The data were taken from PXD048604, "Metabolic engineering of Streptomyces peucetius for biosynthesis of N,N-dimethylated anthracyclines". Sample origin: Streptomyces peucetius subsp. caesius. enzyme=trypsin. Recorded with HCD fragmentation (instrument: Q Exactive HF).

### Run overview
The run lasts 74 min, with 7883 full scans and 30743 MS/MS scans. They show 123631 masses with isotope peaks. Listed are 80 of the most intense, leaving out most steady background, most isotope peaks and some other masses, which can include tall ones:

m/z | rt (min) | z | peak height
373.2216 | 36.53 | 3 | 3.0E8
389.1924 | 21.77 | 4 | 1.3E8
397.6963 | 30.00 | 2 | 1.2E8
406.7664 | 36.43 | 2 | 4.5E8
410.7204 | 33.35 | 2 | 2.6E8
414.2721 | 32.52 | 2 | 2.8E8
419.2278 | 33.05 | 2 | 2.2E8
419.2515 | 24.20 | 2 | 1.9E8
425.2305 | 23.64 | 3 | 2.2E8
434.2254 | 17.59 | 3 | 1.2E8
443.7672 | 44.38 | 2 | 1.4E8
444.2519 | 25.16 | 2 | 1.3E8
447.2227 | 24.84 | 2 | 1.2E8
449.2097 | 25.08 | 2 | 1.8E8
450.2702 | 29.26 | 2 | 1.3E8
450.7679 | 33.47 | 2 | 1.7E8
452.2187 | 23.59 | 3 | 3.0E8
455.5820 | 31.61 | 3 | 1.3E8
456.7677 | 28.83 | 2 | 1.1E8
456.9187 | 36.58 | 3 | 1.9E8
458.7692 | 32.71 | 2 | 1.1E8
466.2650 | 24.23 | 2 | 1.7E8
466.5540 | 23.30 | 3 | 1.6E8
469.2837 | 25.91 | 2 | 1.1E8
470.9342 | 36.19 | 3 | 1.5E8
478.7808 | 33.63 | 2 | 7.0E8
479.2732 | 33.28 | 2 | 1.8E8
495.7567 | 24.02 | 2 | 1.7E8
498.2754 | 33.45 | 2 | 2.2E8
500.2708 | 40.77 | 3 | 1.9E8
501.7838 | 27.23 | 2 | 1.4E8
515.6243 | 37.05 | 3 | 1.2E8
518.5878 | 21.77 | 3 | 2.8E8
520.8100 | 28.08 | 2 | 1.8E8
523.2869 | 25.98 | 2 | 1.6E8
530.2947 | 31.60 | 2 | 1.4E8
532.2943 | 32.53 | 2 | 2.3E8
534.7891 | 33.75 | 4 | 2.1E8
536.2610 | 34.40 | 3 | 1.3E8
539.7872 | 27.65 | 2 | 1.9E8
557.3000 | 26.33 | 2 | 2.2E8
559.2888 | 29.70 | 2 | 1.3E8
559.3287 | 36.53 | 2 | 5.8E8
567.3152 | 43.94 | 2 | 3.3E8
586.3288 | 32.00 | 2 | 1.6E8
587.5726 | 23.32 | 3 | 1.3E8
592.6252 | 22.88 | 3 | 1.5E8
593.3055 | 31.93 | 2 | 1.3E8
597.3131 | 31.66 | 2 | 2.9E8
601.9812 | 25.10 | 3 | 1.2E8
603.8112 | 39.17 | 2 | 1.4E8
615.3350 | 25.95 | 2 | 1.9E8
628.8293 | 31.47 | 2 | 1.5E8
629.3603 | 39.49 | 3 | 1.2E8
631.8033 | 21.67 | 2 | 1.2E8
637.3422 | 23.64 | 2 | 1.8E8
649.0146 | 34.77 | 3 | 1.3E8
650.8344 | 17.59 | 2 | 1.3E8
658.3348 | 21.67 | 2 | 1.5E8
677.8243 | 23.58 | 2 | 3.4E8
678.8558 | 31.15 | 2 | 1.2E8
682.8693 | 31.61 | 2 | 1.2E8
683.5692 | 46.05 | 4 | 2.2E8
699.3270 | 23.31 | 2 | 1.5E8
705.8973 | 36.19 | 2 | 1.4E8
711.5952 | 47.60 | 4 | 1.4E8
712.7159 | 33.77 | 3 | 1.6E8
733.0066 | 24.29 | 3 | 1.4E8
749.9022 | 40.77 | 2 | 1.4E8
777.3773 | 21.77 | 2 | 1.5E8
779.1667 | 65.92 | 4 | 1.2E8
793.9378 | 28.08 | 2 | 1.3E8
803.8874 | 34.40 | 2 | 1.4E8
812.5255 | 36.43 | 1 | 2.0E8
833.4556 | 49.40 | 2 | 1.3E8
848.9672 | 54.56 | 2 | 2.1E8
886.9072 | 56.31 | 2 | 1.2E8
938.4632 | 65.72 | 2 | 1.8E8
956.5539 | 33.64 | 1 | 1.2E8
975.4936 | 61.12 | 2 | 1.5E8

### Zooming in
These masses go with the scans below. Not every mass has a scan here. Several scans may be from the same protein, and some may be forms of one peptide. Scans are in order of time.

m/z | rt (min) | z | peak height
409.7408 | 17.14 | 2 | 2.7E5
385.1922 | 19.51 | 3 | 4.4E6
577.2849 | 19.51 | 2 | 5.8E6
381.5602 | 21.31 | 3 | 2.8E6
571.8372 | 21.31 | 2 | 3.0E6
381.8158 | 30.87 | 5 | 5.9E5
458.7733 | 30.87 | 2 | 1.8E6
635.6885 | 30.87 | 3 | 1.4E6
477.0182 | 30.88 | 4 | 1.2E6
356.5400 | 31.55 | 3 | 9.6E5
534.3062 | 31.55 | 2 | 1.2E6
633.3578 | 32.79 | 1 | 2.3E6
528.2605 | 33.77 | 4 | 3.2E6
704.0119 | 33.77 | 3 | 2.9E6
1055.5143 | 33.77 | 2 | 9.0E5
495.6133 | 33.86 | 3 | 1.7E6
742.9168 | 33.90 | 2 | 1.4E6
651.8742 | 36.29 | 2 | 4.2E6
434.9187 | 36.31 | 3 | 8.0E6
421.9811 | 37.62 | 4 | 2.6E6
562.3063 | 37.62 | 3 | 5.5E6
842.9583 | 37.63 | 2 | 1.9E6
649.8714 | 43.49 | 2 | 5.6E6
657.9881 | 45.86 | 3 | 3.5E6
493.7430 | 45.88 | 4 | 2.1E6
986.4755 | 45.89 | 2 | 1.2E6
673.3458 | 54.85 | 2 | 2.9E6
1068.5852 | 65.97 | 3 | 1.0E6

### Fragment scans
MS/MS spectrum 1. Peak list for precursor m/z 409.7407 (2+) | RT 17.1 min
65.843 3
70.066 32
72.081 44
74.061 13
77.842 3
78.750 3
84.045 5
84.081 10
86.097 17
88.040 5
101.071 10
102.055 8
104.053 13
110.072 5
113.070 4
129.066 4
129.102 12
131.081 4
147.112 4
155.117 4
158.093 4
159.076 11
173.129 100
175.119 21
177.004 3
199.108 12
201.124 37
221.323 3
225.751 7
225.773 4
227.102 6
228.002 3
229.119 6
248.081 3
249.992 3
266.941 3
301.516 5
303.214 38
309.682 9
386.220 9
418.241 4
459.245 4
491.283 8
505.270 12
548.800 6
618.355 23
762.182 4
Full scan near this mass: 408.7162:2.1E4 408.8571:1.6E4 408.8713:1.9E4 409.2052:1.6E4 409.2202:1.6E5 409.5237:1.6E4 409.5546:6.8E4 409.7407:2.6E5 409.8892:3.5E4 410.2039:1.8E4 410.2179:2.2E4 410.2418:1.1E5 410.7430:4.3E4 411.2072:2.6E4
Peak labels:
- 175.119: y1 +R
- 303.214: y2 +K
- 418.241: y3 +D
- 505.270: y4 +S
- 618.355: y5 +L
- 309.682: y5++
- 201.124: b2 +TV
- 158.093: y1-NH3
- 74.061: a1
- 173.129: a2
- 72.081: imm(V)
- 84.081: imm(K-NH3)
- 86.097: imm(L/I)
- 88.040: imm(D)
Matches:
1) TVLSDKR (confidence 0.99)

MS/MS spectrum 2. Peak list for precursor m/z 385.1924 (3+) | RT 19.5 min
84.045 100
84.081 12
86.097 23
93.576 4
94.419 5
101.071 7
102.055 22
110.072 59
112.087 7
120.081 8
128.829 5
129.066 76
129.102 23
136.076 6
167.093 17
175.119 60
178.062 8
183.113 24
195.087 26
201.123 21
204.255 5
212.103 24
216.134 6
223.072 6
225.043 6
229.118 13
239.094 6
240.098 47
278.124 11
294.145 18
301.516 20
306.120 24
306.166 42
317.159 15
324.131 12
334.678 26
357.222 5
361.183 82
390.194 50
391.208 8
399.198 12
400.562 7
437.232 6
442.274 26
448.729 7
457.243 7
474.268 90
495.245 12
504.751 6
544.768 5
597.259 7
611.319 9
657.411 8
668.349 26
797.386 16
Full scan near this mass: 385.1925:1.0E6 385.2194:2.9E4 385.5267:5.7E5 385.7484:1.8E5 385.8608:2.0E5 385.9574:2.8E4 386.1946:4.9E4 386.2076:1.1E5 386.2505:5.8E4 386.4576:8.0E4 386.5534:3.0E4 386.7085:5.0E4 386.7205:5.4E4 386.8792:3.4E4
Peak labels:
- 175.119: y1 +R
- 361.183: y3 +GE
- 474.268: y4 +L
- 611.319: y5 +H
- 306.166: y5++
- 668.349: y6 +G
- 334.678: y6++
- 797.386: y7 +E
- 399.198: y7++
- 448.729: y8++ +V
- 457.243: y4-NH3
- 390.194: y7-H2O++
- 240.098: b2-H2O
- 102.055: a1
- 167.093: int GH-CO
- 195.087: int GH
- 201.123: int VE-CO
- 229.118: int VE
- 306.120: int EGH-H2O
- 324.131: int EGH
- 84.045: imm(E-H2O)
- 86.097: imm(L/I)
- 101.071: imm(Q)
- 110.072: imm(H)
- 112.087: imm(R-NH3)
Matches:
1) EQVEGHLGER (confidence 0.99)

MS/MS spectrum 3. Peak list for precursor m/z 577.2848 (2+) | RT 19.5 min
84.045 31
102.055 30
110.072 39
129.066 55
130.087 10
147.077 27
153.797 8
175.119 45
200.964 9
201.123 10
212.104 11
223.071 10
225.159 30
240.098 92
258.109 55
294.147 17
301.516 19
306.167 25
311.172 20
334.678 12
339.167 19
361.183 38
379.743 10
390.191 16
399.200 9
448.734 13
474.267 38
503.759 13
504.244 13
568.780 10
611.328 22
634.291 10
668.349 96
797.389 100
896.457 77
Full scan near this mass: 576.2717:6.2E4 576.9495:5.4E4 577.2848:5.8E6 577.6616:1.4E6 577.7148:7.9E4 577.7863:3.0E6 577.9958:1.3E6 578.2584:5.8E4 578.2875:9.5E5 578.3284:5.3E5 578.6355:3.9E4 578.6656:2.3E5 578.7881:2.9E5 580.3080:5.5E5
The same neutral mass as scan 2, at another charge and at about the same time. Shared peaks include scan 2's y4, y5, y5++, y6, y6++, y7, y7++ and y8++.
Peak labels:
- 175.119: y1 +R
- 361.183: y3 +GE
- 474.267: y4 +L
- 611.328: y5 +H
- 306.167: y5++
- 668.349: y6 +G
- 334.678: y6++
- 797.389: y7 +E
- 399.200: y7++
- 896.457: y8 +V
- 448.734: y8++
- 258.109: b2 +EQ
- 390.191: y7-H2O++
- 503.759: y9-H2O++
- 504.244: y9-NH3++
- 240.098: b2-H2O
- 339.167: b3-H2O
- 102.055: a1
- 84.045: imm(E-H2O)
- 110.072: imm(H)
Matches:
1) EQVEGHLGER (confidence 0.99)

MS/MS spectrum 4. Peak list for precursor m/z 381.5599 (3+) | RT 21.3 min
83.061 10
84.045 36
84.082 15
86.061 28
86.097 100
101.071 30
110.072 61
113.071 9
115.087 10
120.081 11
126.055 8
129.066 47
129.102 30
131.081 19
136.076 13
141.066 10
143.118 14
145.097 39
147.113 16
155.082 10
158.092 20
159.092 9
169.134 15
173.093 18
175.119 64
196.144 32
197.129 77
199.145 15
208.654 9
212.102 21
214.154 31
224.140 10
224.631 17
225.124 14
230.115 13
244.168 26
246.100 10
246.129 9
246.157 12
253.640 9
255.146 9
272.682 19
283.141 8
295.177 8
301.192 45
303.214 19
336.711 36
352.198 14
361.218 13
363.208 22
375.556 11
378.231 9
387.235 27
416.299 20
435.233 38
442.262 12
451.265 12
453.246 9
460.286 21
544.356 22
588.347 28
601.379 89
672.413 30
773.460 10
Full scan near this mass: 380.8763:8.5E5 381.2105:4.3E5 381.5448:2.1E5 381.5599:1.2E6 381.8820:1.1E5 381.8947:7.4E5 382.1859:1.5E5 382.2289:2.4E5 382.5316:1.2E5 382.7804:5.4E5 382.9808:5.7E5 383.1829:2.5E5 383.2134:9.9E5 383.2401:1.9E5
Peak labels:
- 175.119: y1 +R
- 303.214: y2 +K
- 416.299: y3 +I
- 208.654: y3++
- 544.356: y5 +GA
- 272.682: y5++
- 601.379: y6 +G
- 301.192: y6++
- 672.413: y7 +A
- 336.711: y7++
- 773.460: y8 +T
- 387.235: y8++
- 451.265: y10++ +GA
- 158.092: y1-NH3
- 378.231: y8-H2O++
- 442.262: y10-H2O++
- 224.140: b2-H2O
- 225.124: b2-NH3
- 352.198: b4-H2O
- 453.246: b5-H2O
- 101.071: a1
- 214.154: a2
- 375.556: precursor-H2O+++
- 129.066: int GA
- 145.097: int AT-CO
- 155.082: int AT-H2O
- 173.093: int AT
- 212.102: int GAT-H2O
- 230.115: int GAT
- 84.045: imm(Q-NH3)
- 84.082: imm(K-NH3)
- 86.097: imm(L/I)
Matches:
1) QIGATAGGAIKR (confidence 0.99)
From: Aldehyde dehydrogenase family protein (OGH68_07245, A0ABY6I2S5)

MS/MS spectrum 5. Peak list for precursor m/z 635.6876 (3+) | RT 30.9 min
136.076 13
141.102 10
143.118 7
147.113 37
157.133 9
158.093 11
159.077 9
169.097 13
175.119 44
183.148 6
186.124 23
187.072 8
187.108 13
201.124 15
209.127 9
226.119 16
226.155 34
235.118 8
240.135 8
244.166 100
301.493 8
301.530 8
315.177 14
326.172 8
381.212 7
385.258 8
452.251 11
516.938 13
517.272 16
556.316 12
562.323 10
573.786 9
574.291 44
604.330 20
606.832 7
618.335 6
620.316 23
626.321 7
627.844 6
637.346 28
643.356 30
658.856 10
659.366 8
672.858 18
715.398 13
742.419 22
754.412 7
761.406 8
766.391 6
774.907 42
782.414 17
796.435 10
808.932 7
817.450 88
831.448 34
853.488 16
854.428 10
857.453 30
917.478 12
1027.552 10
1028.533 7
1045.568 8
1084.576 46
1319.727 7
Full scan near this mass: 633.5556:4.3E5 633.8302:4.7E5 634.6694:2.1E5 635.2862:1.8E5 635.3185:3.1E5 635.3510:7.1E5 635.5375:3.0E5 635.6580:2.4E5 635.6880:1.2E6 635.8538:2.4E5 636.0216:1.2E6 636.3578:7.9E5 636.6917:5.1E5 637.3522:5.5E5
Peak labels:
- 147.113: y1 +K
- 244.166: y2 +P
- 562.323: y10++
- 159.077: b2 +GT
- 315.177: b3 +R
- 158.093: b3++
- 782.414: b7
- 604.330: b11++
- 672.858: b12++ +H
- 774.907: b14++ +FG
- 831.448: b15++ +L
- 226.155: y2-H2O
- 618.335: y11-NH3++
- 766.391: b14-NH3++
Matches:
1) GTRPLQETRPAHFGLPK (confidence 0.99)
Further peaks fit a co-eluting peptide: GKGGIDVSGPLNR, 2+, precursor 635.35. Ions: y1 175.119, b2 186.124, y6 643.356, y7 742.419, y8 857.453, y10 1027.552, y11 1084.576

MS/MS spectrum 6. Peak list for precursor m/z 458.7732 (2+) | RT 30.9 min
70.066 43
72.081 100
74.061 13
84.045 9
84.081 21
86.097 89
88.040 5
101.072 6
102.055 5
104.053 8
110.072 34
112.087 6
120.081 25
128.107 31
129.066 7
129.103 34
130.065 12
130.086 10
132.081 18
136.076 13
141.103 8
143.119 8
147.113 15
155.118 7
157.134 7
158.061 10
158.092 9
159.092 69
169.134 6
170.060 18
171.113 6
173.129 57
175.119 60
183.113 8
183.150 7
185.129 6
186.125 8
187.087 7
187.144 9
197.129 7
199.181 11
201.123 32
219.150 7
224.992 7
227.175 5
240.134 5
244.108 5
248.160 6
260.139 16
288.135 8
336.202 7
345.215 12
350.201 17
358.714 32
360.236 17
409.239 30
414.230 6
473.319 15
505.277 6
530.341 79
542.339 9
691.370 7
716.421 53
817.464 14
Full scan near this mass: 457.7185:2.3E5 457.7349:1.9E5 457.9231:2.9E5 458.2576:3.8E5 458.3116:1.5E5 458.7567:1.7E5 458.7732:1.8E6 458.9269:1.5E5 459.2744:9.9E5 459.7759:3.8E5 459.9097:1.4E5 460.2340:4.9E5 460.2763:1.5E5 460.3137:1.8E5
Peak labels:
- 175.119: y1 +R
- 360.236: y3 +GK
- 473.319: y4 +L
- 530.341: y5 +G
- 716.421: y6 +W
- 358.714: y6++
- 817.464: y7 +T
- 409.239: y7++
- 201.123: b2 +VT
- 158.092: y1-NH3
- 350.201: y6-NH3++
- 183.113: b2-H2O
- 173.129: a2
- 143.119: int GL-CO
- 171.113: int GL
- 186.125: int GK
- 244.108: int WG
- 260.139: int TW-CO
- 288.135: int TW
- 72.081: imm(V)
- 74.061: imm(T)
- 84.081: imm(K-NH3)
- 86.097: imm(L/I)
- 112.087: imm(R-NH3)
- 159.092: imm(W)
Matches:
1) VTWGLGKR (confidence 0.99)

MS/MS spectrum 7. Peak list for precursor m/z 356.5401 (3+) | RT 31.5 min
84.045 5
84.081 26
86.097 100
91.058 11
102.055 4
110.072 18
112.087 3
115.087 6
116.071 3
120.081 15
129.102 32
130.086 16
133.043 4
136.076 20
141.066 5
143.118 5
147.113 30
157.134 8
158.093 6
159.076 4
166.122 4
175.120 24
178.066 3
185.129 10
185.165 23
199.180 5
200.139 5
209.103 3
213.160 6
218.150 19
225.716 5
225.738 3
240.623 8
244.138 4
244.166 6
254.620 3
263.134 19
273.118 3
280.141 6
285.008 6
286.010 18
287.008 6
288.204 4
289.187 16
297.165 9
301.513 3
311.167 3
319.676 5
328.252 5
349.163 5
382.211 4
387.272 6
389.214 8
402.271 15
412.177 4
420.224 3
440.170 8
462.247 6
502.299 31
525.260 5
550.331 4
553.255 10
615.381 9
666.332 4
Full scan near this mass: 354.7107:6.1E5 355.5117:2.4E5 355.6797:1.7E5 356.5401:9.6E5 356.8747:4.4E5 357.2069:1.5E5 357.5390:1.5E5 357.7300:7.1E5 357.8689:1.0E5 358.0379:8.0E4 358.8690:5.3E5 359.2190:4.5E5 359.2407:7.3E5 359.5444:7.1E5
Peak labels:
- 147.113: y1 +K
- 218.150: y2 +A
- 289.187: y3 +A
- 402.271: y4 +L
- 280.141: b3 +AAH
- 440.170: b4 +C(cam)
- 553.255: b5 +L
- 129.102: y1-H2O
- 130.086: y1-NH3
- 200.139: y2-H2O
- 115.087: a2
- 412.177: a4
- 525.260: a5
- 84.081: imm(K-NH3)
- 86.097: imm(L/I)
- 110.072: imm(H)
- 133.043: imm(C(cam))
Matches:
1) AAHC(cam)LLLAAK (confidence 0.99)

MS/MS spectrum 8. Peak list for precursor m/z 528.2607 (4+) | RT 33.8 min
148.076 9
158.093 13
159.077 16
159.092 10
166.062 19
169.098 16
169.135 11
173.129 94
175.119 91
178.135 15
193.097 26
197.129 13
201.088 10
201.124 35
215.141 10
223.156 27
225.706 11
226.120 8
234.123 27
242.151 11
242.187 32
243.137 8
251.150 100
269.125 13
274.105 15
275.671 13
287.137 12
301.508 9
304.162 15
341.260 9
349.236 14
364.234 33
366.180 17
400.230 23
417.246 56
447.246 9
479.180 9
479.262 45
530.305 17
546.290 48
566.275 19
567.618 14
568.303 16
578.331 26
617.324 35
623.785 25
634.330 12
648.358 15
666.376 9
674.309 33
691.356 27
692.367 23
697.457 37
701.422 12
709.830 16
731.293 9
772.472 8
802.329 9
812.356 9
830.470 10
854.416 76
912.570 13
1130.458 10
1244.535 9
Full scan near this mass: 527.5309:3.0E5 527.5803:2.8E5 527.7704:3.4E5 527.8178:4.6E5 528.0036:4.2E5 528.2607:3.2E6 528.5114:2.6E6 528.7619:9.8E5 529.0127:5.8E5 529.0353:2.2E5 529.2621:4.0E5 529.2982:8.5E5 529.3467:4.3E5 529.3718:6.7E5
Peak labels:
- 175.119: y1 +R
- 304.162: y2 +E
- 417.246: y3 +L
- 546.290: y4 +E
- 617.324: y5 +A
- 566.275: y9++
- 623.785: y10++ +D
- 674.309: y11++ +T
- 709.830: y12++ +A
- 251.150: b2 +LH
- 364.234: b3 +I
- 479.262: b4 +D
- 578.331: b5 +V
- 692.367: b6 +N
- 568.303: b10++
- 158.093: y1-NH3
- 287.137: y2-NH3
- 223.156: a2
- 201.088: int AE
- 366.180: int HID
Matches:
1) LHIDVNATDRDQDAELER (confidence 0.99)

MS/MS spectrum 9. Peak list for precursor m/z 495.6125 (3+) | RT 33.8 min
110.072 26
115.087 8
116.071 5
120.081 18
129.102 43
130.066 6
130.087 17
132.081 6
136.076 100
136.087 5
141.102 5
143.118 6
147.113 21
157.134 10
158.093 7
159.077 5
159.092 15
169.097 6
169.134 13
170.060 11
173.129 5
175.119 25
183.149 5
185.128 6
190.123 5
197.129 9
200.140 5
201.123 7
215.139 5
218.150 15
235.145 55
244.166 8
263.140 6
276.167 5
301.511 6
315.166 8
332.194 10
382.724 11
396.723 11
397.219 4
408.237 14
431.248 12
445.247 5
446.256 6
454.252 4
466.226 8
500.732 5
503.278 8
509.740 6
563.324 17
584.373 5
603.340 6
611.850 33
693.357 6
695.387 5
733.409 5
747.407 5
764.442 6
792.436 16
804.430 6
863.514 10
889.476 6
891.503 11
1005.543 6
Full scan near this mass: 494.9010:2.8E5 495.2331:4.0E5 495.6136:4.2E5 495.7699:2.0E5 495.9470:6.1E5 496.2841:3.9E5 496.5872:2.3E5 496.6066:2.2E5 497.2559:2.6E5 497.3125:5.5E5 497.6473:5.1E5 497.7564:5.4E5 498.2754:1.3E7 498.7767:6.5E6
Peak labels:
- 147.113: y1 +K
- 218.150: y2 +A
- 332.194: y3 +N
- 563.324: y11++
- 611.850: y12++ +P
- 408.237: y12+++
- 263.140: b2 +YV
- 129.102: y1-H2O
- 130.087: y1-NH3
- 200.140: y2-H2O
- 201.123: y2-NH3
- 315.166: y3-NH3
- 603.340: y12-NH3++
- 235.145: a2
- 136.076: imm(Y)
Matches:
1) YVPGDRVGPLVNAK (confidence 0.90)
From: Aldehyde dehydrogenase family protein (OGH68_07245, A0ABY6I2S5)

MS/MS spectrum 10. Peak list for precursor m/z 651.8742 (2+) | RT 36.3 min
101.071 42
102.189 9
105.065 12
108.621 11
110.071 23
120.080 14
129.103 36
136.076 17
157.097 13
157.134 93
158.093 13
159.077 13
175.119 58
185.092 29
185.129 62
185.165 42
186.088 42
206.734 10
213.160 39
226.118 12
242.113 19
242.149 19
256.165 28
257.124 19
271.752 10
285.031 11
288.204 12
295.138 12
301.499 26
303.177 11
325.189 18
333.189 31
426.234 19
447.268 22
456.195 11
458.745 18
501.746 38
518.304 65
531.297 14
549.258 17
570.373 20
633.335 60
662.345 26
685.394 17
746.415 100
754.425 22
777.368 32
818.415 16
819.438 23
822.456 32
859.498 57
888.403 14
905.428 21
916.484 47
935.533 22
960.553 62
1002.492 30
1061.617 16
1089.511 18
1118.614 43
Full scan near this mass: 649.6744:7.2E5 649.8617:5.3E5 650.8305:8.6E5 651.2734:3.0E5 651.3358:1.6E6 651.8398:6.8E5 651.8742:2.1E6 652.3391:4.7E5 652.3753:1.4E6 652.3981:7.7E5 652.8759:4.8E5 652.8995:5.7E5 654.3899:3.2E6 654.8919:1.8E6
Peak labels:
- 175.119: y1 +R
- 447.268: y4 +SGK
- 518.304: y5 +A
- 633.335: y6 +D
- 746.415: y7 +L
- 859.498: y8 +L
- 960.553: y9 +T
- 531.297: y10++ +T
- 1118.614: y11 +G
- 185.129: b2 +AL
- 242.149: b3 +G
- 158.093: y1-NH3
- 325.189: b4-H2O
- 426.234: b5-H2O
- 157.134: a2
- 159.077: int GT
Matches:
1) ALGTTLLDASGKR (confidence 0.99)
Further peaks fit a co-eluting peptide: IVSPQDLTDSAR, 2+, precursor 651.34. Ions: b2 213.160, y3 333.189, y6 662.345, y8 905.428, y9 1002.492, y10 1089.511

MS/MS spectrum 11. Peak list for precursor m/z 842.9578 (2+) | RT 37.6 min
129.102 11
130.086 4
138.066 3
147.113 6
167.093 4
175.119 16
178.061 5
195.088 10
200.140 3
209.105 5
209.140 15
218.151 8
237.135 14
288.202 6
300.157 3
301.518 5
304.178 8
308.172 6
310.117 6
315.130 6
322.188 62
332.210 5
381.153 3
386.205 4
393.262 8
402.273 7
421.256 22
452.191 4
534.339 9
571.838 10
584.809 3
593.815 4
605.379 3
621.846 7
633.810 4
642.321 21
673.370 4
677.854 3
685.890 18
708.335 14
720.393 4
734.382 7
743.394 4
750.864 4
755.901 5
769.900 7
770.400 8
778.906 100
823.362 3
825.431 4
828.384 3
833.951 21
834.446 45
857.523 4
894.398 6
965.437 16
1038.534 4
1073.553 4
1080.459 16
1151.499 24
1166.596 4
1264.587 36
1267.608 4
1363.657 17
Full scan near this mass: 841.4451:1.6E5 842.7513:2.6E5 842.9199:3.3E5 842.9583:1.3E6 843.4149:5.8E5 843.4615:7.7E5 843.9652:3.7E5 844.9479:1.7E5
Peak labels:
- 147.113: y1 +K
- 218.151: y2 +A
- 402.273: y4 +AL
- 857.523: y8
- 571.838: y10++ +RE
- 685.890: y12++ +VE
- 315.130: b4
- 828.384: b8
- 584.809: b11++ +ALR
- 642.321: b12++ +D
- 734.382: b14++ +AL
- 769.900: b15++ +A
- 129.102: y1-H2O
- 130.086: y1-NH3
- 200.140: y2-H2O
- 633.810: b12-NH3++
- 833.951: precursor-H2O++
- 834.446: precursor-NH3++
- 300.157: int DAL
- 770.400: b15++ isotope
Matches:
1) AGADVEREALRDALAK (confidence 0.99)

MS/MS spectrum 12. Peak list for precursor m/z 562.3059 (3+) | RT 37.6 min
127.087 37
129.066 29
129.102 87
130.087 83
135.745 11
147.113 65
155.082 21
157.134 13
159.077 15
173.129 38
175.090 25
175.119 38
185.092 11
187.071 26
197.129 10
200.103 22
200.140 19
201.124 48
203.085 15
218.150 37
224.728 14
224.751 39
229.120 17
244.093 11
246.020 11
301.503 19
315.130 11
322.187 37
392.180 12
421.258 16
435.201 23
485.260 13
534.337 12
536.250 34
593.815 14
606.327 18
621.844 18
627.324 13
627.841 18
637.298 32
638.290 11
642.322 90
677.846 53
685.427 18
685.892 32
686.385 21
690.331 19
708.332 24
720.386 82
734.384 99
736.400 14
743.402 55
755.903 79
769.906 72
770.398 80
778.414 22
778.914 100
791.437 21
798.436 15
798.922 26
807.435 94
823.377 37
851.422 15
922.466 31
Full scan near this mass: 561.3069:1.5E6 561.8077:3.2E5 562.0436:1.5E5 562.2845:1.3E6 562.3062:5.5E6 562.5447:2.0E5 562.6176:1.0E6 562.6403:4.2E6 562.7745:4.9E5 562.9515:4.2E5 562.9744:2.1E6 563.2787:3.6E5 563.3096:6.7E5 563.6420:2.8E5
Same neutral mass as scan 11, in a different charge state and at about the same time. The peaks in common include that scan's b4, b12++, b14++, b15++, y1, y2 and y12++.
Peak labels:
- 147.113: y1 +K
- 218.150: y2 +A
- 685.892: y12++
- 743.402: y13++ +D
- 807.435: y15++ +GA
- 129.066: b2 +AG
- 200.103: b3 +A
- 315.130: b4 +D
- 642.322: b12++
- 677.846: b13++ +A
- 734.384: b14++ +L
- 769.906: b15++ +A
- 129.102: y1-H2O
- 130.087: y1-NH3
- 200.140: y2-H2O
- 201.124: y2-NH3
- 627.841: y11-NH3++
- 798.436: y15-H2O++
- 798.922: y15-NH3++
- 159.077: int AD-CO
- 187.071: int AD
- 229.120: int VE
- 244.093: int GAD
Matches:
1) AGADVEREALRDALAK (confidence 0.99)

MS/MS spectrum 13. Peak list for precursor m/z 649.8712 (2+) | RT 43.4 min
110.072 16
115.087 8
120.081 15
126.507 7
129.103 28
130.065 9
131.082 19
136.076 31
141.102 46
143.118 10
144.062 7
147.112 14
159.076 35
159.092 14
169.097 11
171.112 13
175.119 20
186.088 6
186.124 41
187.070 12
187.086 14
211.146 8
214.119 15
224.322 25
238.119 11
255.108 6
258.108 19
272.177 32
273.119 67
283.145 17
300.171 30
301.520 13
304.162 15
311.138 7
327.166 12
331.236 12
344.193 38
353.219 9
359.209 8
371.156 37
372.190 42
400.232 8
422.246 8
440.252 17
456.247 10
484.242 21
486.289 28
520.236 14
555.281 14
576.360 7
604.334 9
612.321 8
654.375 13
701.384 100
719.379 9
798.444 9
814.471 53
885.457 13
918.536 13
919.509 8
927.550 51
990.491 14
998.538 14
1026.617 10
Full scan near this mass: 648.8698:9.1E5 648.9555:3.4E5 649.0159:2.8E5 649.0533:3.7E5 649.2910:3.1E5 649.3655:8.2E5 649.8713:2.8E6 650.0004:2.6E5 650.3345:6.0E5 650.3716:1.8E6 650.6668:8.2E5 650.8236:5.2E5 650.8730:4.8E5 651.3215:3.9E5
Peak labels:
- 147.112: y1 +K
- 331.236: y3 +LA
- 604.334: y6 +SAD
- 701.384: y7 +P
- 814.471: y8 +L
- 927.550: y9 +I
- 1026.617: y10 +V
- 159.076: b2 +SA
- 273.119: b3 +N
- 372.190: b4 +V
- 129.103: y1-H2O
- 255.108: b3-H2O
- 131.082: a2
- 344.193: a4
- 371.156: int PSAD
- 484.242: int PSADL
- 555.281: int PSADLA
Matches:
1) SANVILPSADLAK (confidence 0.99)
From: Aldehyde dehydrogenase family protein (OGH68_07245, A0ABY6I2S5)

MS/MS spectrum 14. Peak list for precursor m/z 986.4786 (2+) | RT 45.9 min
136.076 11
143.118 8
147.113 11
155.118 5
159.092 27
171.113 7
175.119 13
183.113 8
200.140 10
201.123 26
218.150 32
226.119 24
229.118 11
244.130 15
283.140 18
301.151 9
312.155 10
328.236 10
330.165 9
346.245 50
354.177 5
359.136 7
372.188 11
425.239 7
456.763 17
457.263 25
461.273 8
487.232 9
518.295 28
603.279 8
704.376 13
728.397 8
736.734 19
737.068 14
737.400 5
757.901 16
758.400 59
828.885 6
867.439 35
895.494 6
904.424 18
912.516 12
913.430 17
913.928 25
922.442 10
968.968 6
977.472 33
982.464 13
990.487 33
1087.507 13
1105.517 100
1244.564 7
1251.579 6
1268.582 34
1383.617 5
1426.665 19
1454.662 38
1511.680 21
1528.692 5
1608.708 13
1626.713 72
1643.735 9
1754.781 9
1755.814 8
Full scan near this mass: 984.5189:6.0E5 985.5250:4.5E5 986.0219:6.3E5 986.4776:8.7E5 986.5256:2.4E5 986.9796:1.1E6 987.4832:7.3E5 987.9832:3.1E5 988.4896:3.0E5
Peak labels:
- 147.113: y1 +K
- 218.150: y2 +A
- 346.245: y3 +K
- 461.273: y4 +D
- 518.295: y5 +G
- 704.376: y6 +W
- 867.439: y7 +Y
- 982.464: y8 +D
- 1244.564: y10 +FD
- 229.118: b2 +EV
- 330.165: b3 +T
- 728.397: b6 +LER
- 990.487: b8 +FD
- 1105.517: b9 +D
- 1268.582: b10 +Y
- 1454.662: b11 +W
- 1511.680: b12 +G
- 1626.713: b13 +D
- 913.430: b15++ +KA
- 200.140: y2-H2O
- 328.236: y3-H2O
- 312.155: b3-H2O
- 425.239: b4-H2O
- 487.232: b8-NH3++
- 1087.507: b9-H2O
- 1608.708: b13-H2O
- 904.424: b15-H2O++
- 201.123: a2
- 1426.665: a11
- 977.472: precursor-H2O++
- 244.130: int DK
- 301.151: int GDK
- 359.136: int WGD
- 372.188: int GDKA
- 136.076: imm(Y)
- 159.092: imm(W)
- 913.928: b15++ isotope
Matches:
1) EVTLERFDDYWGDKAK (confidence 0.99)

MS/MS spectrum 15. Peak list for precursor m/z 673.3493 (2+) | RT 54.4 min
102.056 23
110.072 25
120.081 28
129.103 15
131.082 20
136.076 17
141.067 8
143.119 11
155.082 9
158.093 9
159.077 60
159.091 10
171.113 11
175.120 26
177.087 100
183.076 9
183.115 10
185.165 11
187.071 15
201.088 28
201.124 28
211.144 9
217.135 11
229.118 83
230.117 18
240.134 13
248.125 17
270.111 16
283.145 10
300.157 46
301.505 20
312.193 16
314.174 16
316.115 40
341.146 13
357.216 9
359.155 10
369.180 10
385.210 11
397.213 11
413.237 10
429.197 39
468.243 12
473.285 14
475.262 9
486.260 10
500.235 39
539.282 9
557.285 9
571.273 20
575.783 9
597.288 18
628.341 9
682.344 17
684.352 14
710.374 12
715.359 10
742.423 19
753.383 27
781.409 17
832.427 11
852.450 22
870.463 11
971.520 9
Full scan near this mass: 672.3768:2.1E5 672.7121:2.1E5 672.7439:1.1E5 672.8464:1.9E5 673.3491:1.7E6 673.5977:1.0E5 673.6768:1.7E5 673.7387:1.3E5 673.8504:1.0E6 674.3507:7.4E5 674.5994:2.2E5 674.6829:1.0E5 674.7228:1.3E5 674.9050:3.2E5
Peak labels:
- 177.087: y2 +SA
- 248.125: y3 +A
- 229.118: b2 +ID
- 300.157: b3 +A
- 429.197: b4 +E
- 684.352: b7 +LAA
- 870.463: b9 +SV
- 159.077: y2-H2O
- 230.117: y3-H2O
- 359.155: y4-H2O
- 557.285: y6-H2O
- 715.359: y8-H2O
- 753.383: b8-H2O
- 852.450: b9-H2O
- 201.124: a2
- 183.076: int AE-H2O
- 187.071: int DA
- 201.088: int AE
- 314.174: int AEL
- 316.115: int DAE
- 357.216: int ASVV
- 385.210: int AELA
- 102.056: imm(E)
Matches:
1) IDAELAASVVEASA (confidence 0.98)

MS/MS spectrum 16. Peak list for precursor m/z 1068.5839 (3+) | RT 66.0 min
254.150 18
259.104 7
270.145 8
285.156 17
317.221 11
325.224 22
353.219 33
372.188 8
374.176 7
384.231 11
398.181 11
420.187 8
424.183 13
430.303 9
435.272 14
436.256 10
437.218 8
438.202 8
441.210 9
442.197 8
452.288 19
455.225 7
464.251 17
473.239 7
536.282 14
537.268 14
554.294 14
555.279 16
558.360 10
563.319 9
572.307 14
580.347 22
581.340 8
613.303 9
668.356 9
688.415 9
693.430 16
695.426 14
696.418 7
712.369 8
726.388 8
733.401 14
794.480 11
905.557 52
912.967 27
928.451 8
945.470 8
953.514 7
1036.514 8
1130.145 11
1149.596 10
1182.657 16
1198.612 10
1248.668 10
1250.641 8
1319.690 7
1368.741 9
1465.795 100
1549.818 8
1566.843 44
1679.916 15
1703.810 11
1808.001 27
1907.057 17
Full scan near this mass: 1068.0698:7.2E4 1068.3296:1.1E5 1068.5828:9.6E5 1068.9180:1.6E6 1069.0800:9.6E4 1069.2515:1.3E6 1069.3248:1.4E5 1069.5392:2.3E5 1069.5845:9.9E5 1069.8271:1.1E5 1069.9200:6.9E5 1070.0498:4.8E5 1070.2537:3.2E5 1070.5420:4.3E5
Peak labels:
- 317.221: y3 +VAK
- 430.303: y4 +I
- 558.360: y5 +Q
- 695.426: y6 +H
- 905.557: y8 +PL
- 1182.657: y10 +NY
- 1368.741: y11 +W
- 1465.795: y12 +P
- 733.401: y12++
- 1566.843: y13 +T
- 1679.916: y14 +I
- 1808.001: y16 +GA
- 1907.057: y17 +V
- 1130.145: y21++
- 285.156: b3 +IGN
- 372.188: b4 +S
- 473.239: b5 +T
- 572.307: b6 +V
- 945.470: b9 +LME
- 1198.612: b12 +PVG
- 1549.818: y13-NH3
- 455.225: b5-H2O
- 554.294: b6-H2O
- 555.279: b6-NH3
- 668.356: b7-NH3
- 928.451: b9-NH3
- 254.150: int PVG
- 259.104: int GNS
- 353.219: int PVGV
- 374.176: int LME
- 398.181: int PWN
- 452.288: int PVGVV
- 688.415: int PLHQIV
Matches:
1) IGNSTVLMEPVGVVGAITPWNYPLHQIVAK (confidence 0.70)
2) LGNSTVLMEPVGVVGAITPWNYPLHQIVAK (confidence 0.25)
From: Aldehyde dehydrogenase family protein (OGH68_07245, A0ABY6I2S5)

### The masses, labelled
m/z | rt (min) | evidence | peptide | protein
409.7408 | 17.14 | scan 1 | TVLSDKR | -
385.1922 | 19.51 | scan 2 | EQVEGHLGER | -
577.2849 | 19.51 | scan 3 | EQVEGHLGER | -
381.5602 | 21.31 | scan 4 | QIGATAGGAIKR | Aldehyde dehydrogenase family protein (A0ABY6I2S5)
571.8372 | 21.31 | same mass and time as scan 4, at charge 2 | QIGATAGGAIKR | Aldehyde dehydrogenase family protein (A0ABY6I2S5)
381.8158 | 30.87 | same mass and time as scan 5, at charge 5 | GTRPLQETRPAHFGLPK | -
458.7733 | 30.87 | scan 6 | VTWGLGKR | -
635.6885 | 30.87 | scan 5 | GTRPLQETRPAHFGLPK | -
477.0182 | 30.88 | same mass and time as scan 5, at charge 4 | GTRPLQETRPAHFGLPK | -
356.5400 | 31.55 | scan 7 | AAHC(cam)LLLAAK | -
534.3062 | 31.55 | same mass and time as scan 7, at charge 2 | AAHC(cam)LLLAAK | -
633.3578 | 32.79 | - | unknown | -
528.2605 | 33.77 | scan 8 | LHIDVNATDRDQDAELER | -
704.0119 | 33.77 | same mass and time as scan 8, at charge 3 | LHIDVNATDRDQDAELER | -
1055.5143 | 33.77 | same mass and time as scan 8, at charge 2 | LHIDVNATDRDQDAELER | -
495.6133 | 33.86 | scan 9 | YVPGDRVGPLVNAK | Aldehyde dehydrogenase family protein (A0ABY6I2S5)
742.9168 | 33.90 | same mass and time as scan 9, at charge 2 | YVPGDRVGPLVNAK | Aldehyde dehydrogenase family protein (A0ABY6I2S5)
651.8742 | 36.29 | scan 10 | ALGTTLLDASGKR | -
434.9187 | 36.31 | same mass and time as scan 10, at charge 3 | ALGTTLLDASGKR | -
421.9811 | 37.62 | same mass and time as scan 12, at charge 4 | AGADVEREALRDALAK | -
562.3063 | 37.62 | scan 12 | AGADVEREALRDALAK | -
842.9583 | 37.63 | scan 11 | AGADVEREALRDALAK | -
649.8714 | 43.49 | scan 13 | SANVILPSADLAK | Aldehyde dehydrogenase family protein (A0ABY6I2S5)
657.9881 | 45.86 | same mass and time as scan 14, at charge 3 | EVTLERFDDYWGDKAK | -
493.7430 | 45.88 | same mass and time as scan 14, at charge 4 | EVTLERFDDYWGDKAK | -
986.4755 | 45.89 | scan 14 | EVTLERFDDYWGDKAK | -
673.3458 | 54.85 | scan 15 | IDAELAASVVEASA | -
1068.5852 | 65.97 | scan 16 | IGNSTVLMEPVGVVGAITPWNYPLHQIVAK (I or L uncertain) | Aldehyde dehydrogenase family protein (A0ABY6I2S5)

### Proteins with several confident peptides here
- Scans 4, 9, 13 and 16: 4 peptides of Aldehyde dehydrogenase family protein (OGH68_07245, A0ABY6I2S5). These scans cover residues 127-156, 230-241, 250-262 and 306-319 of its 464 residues.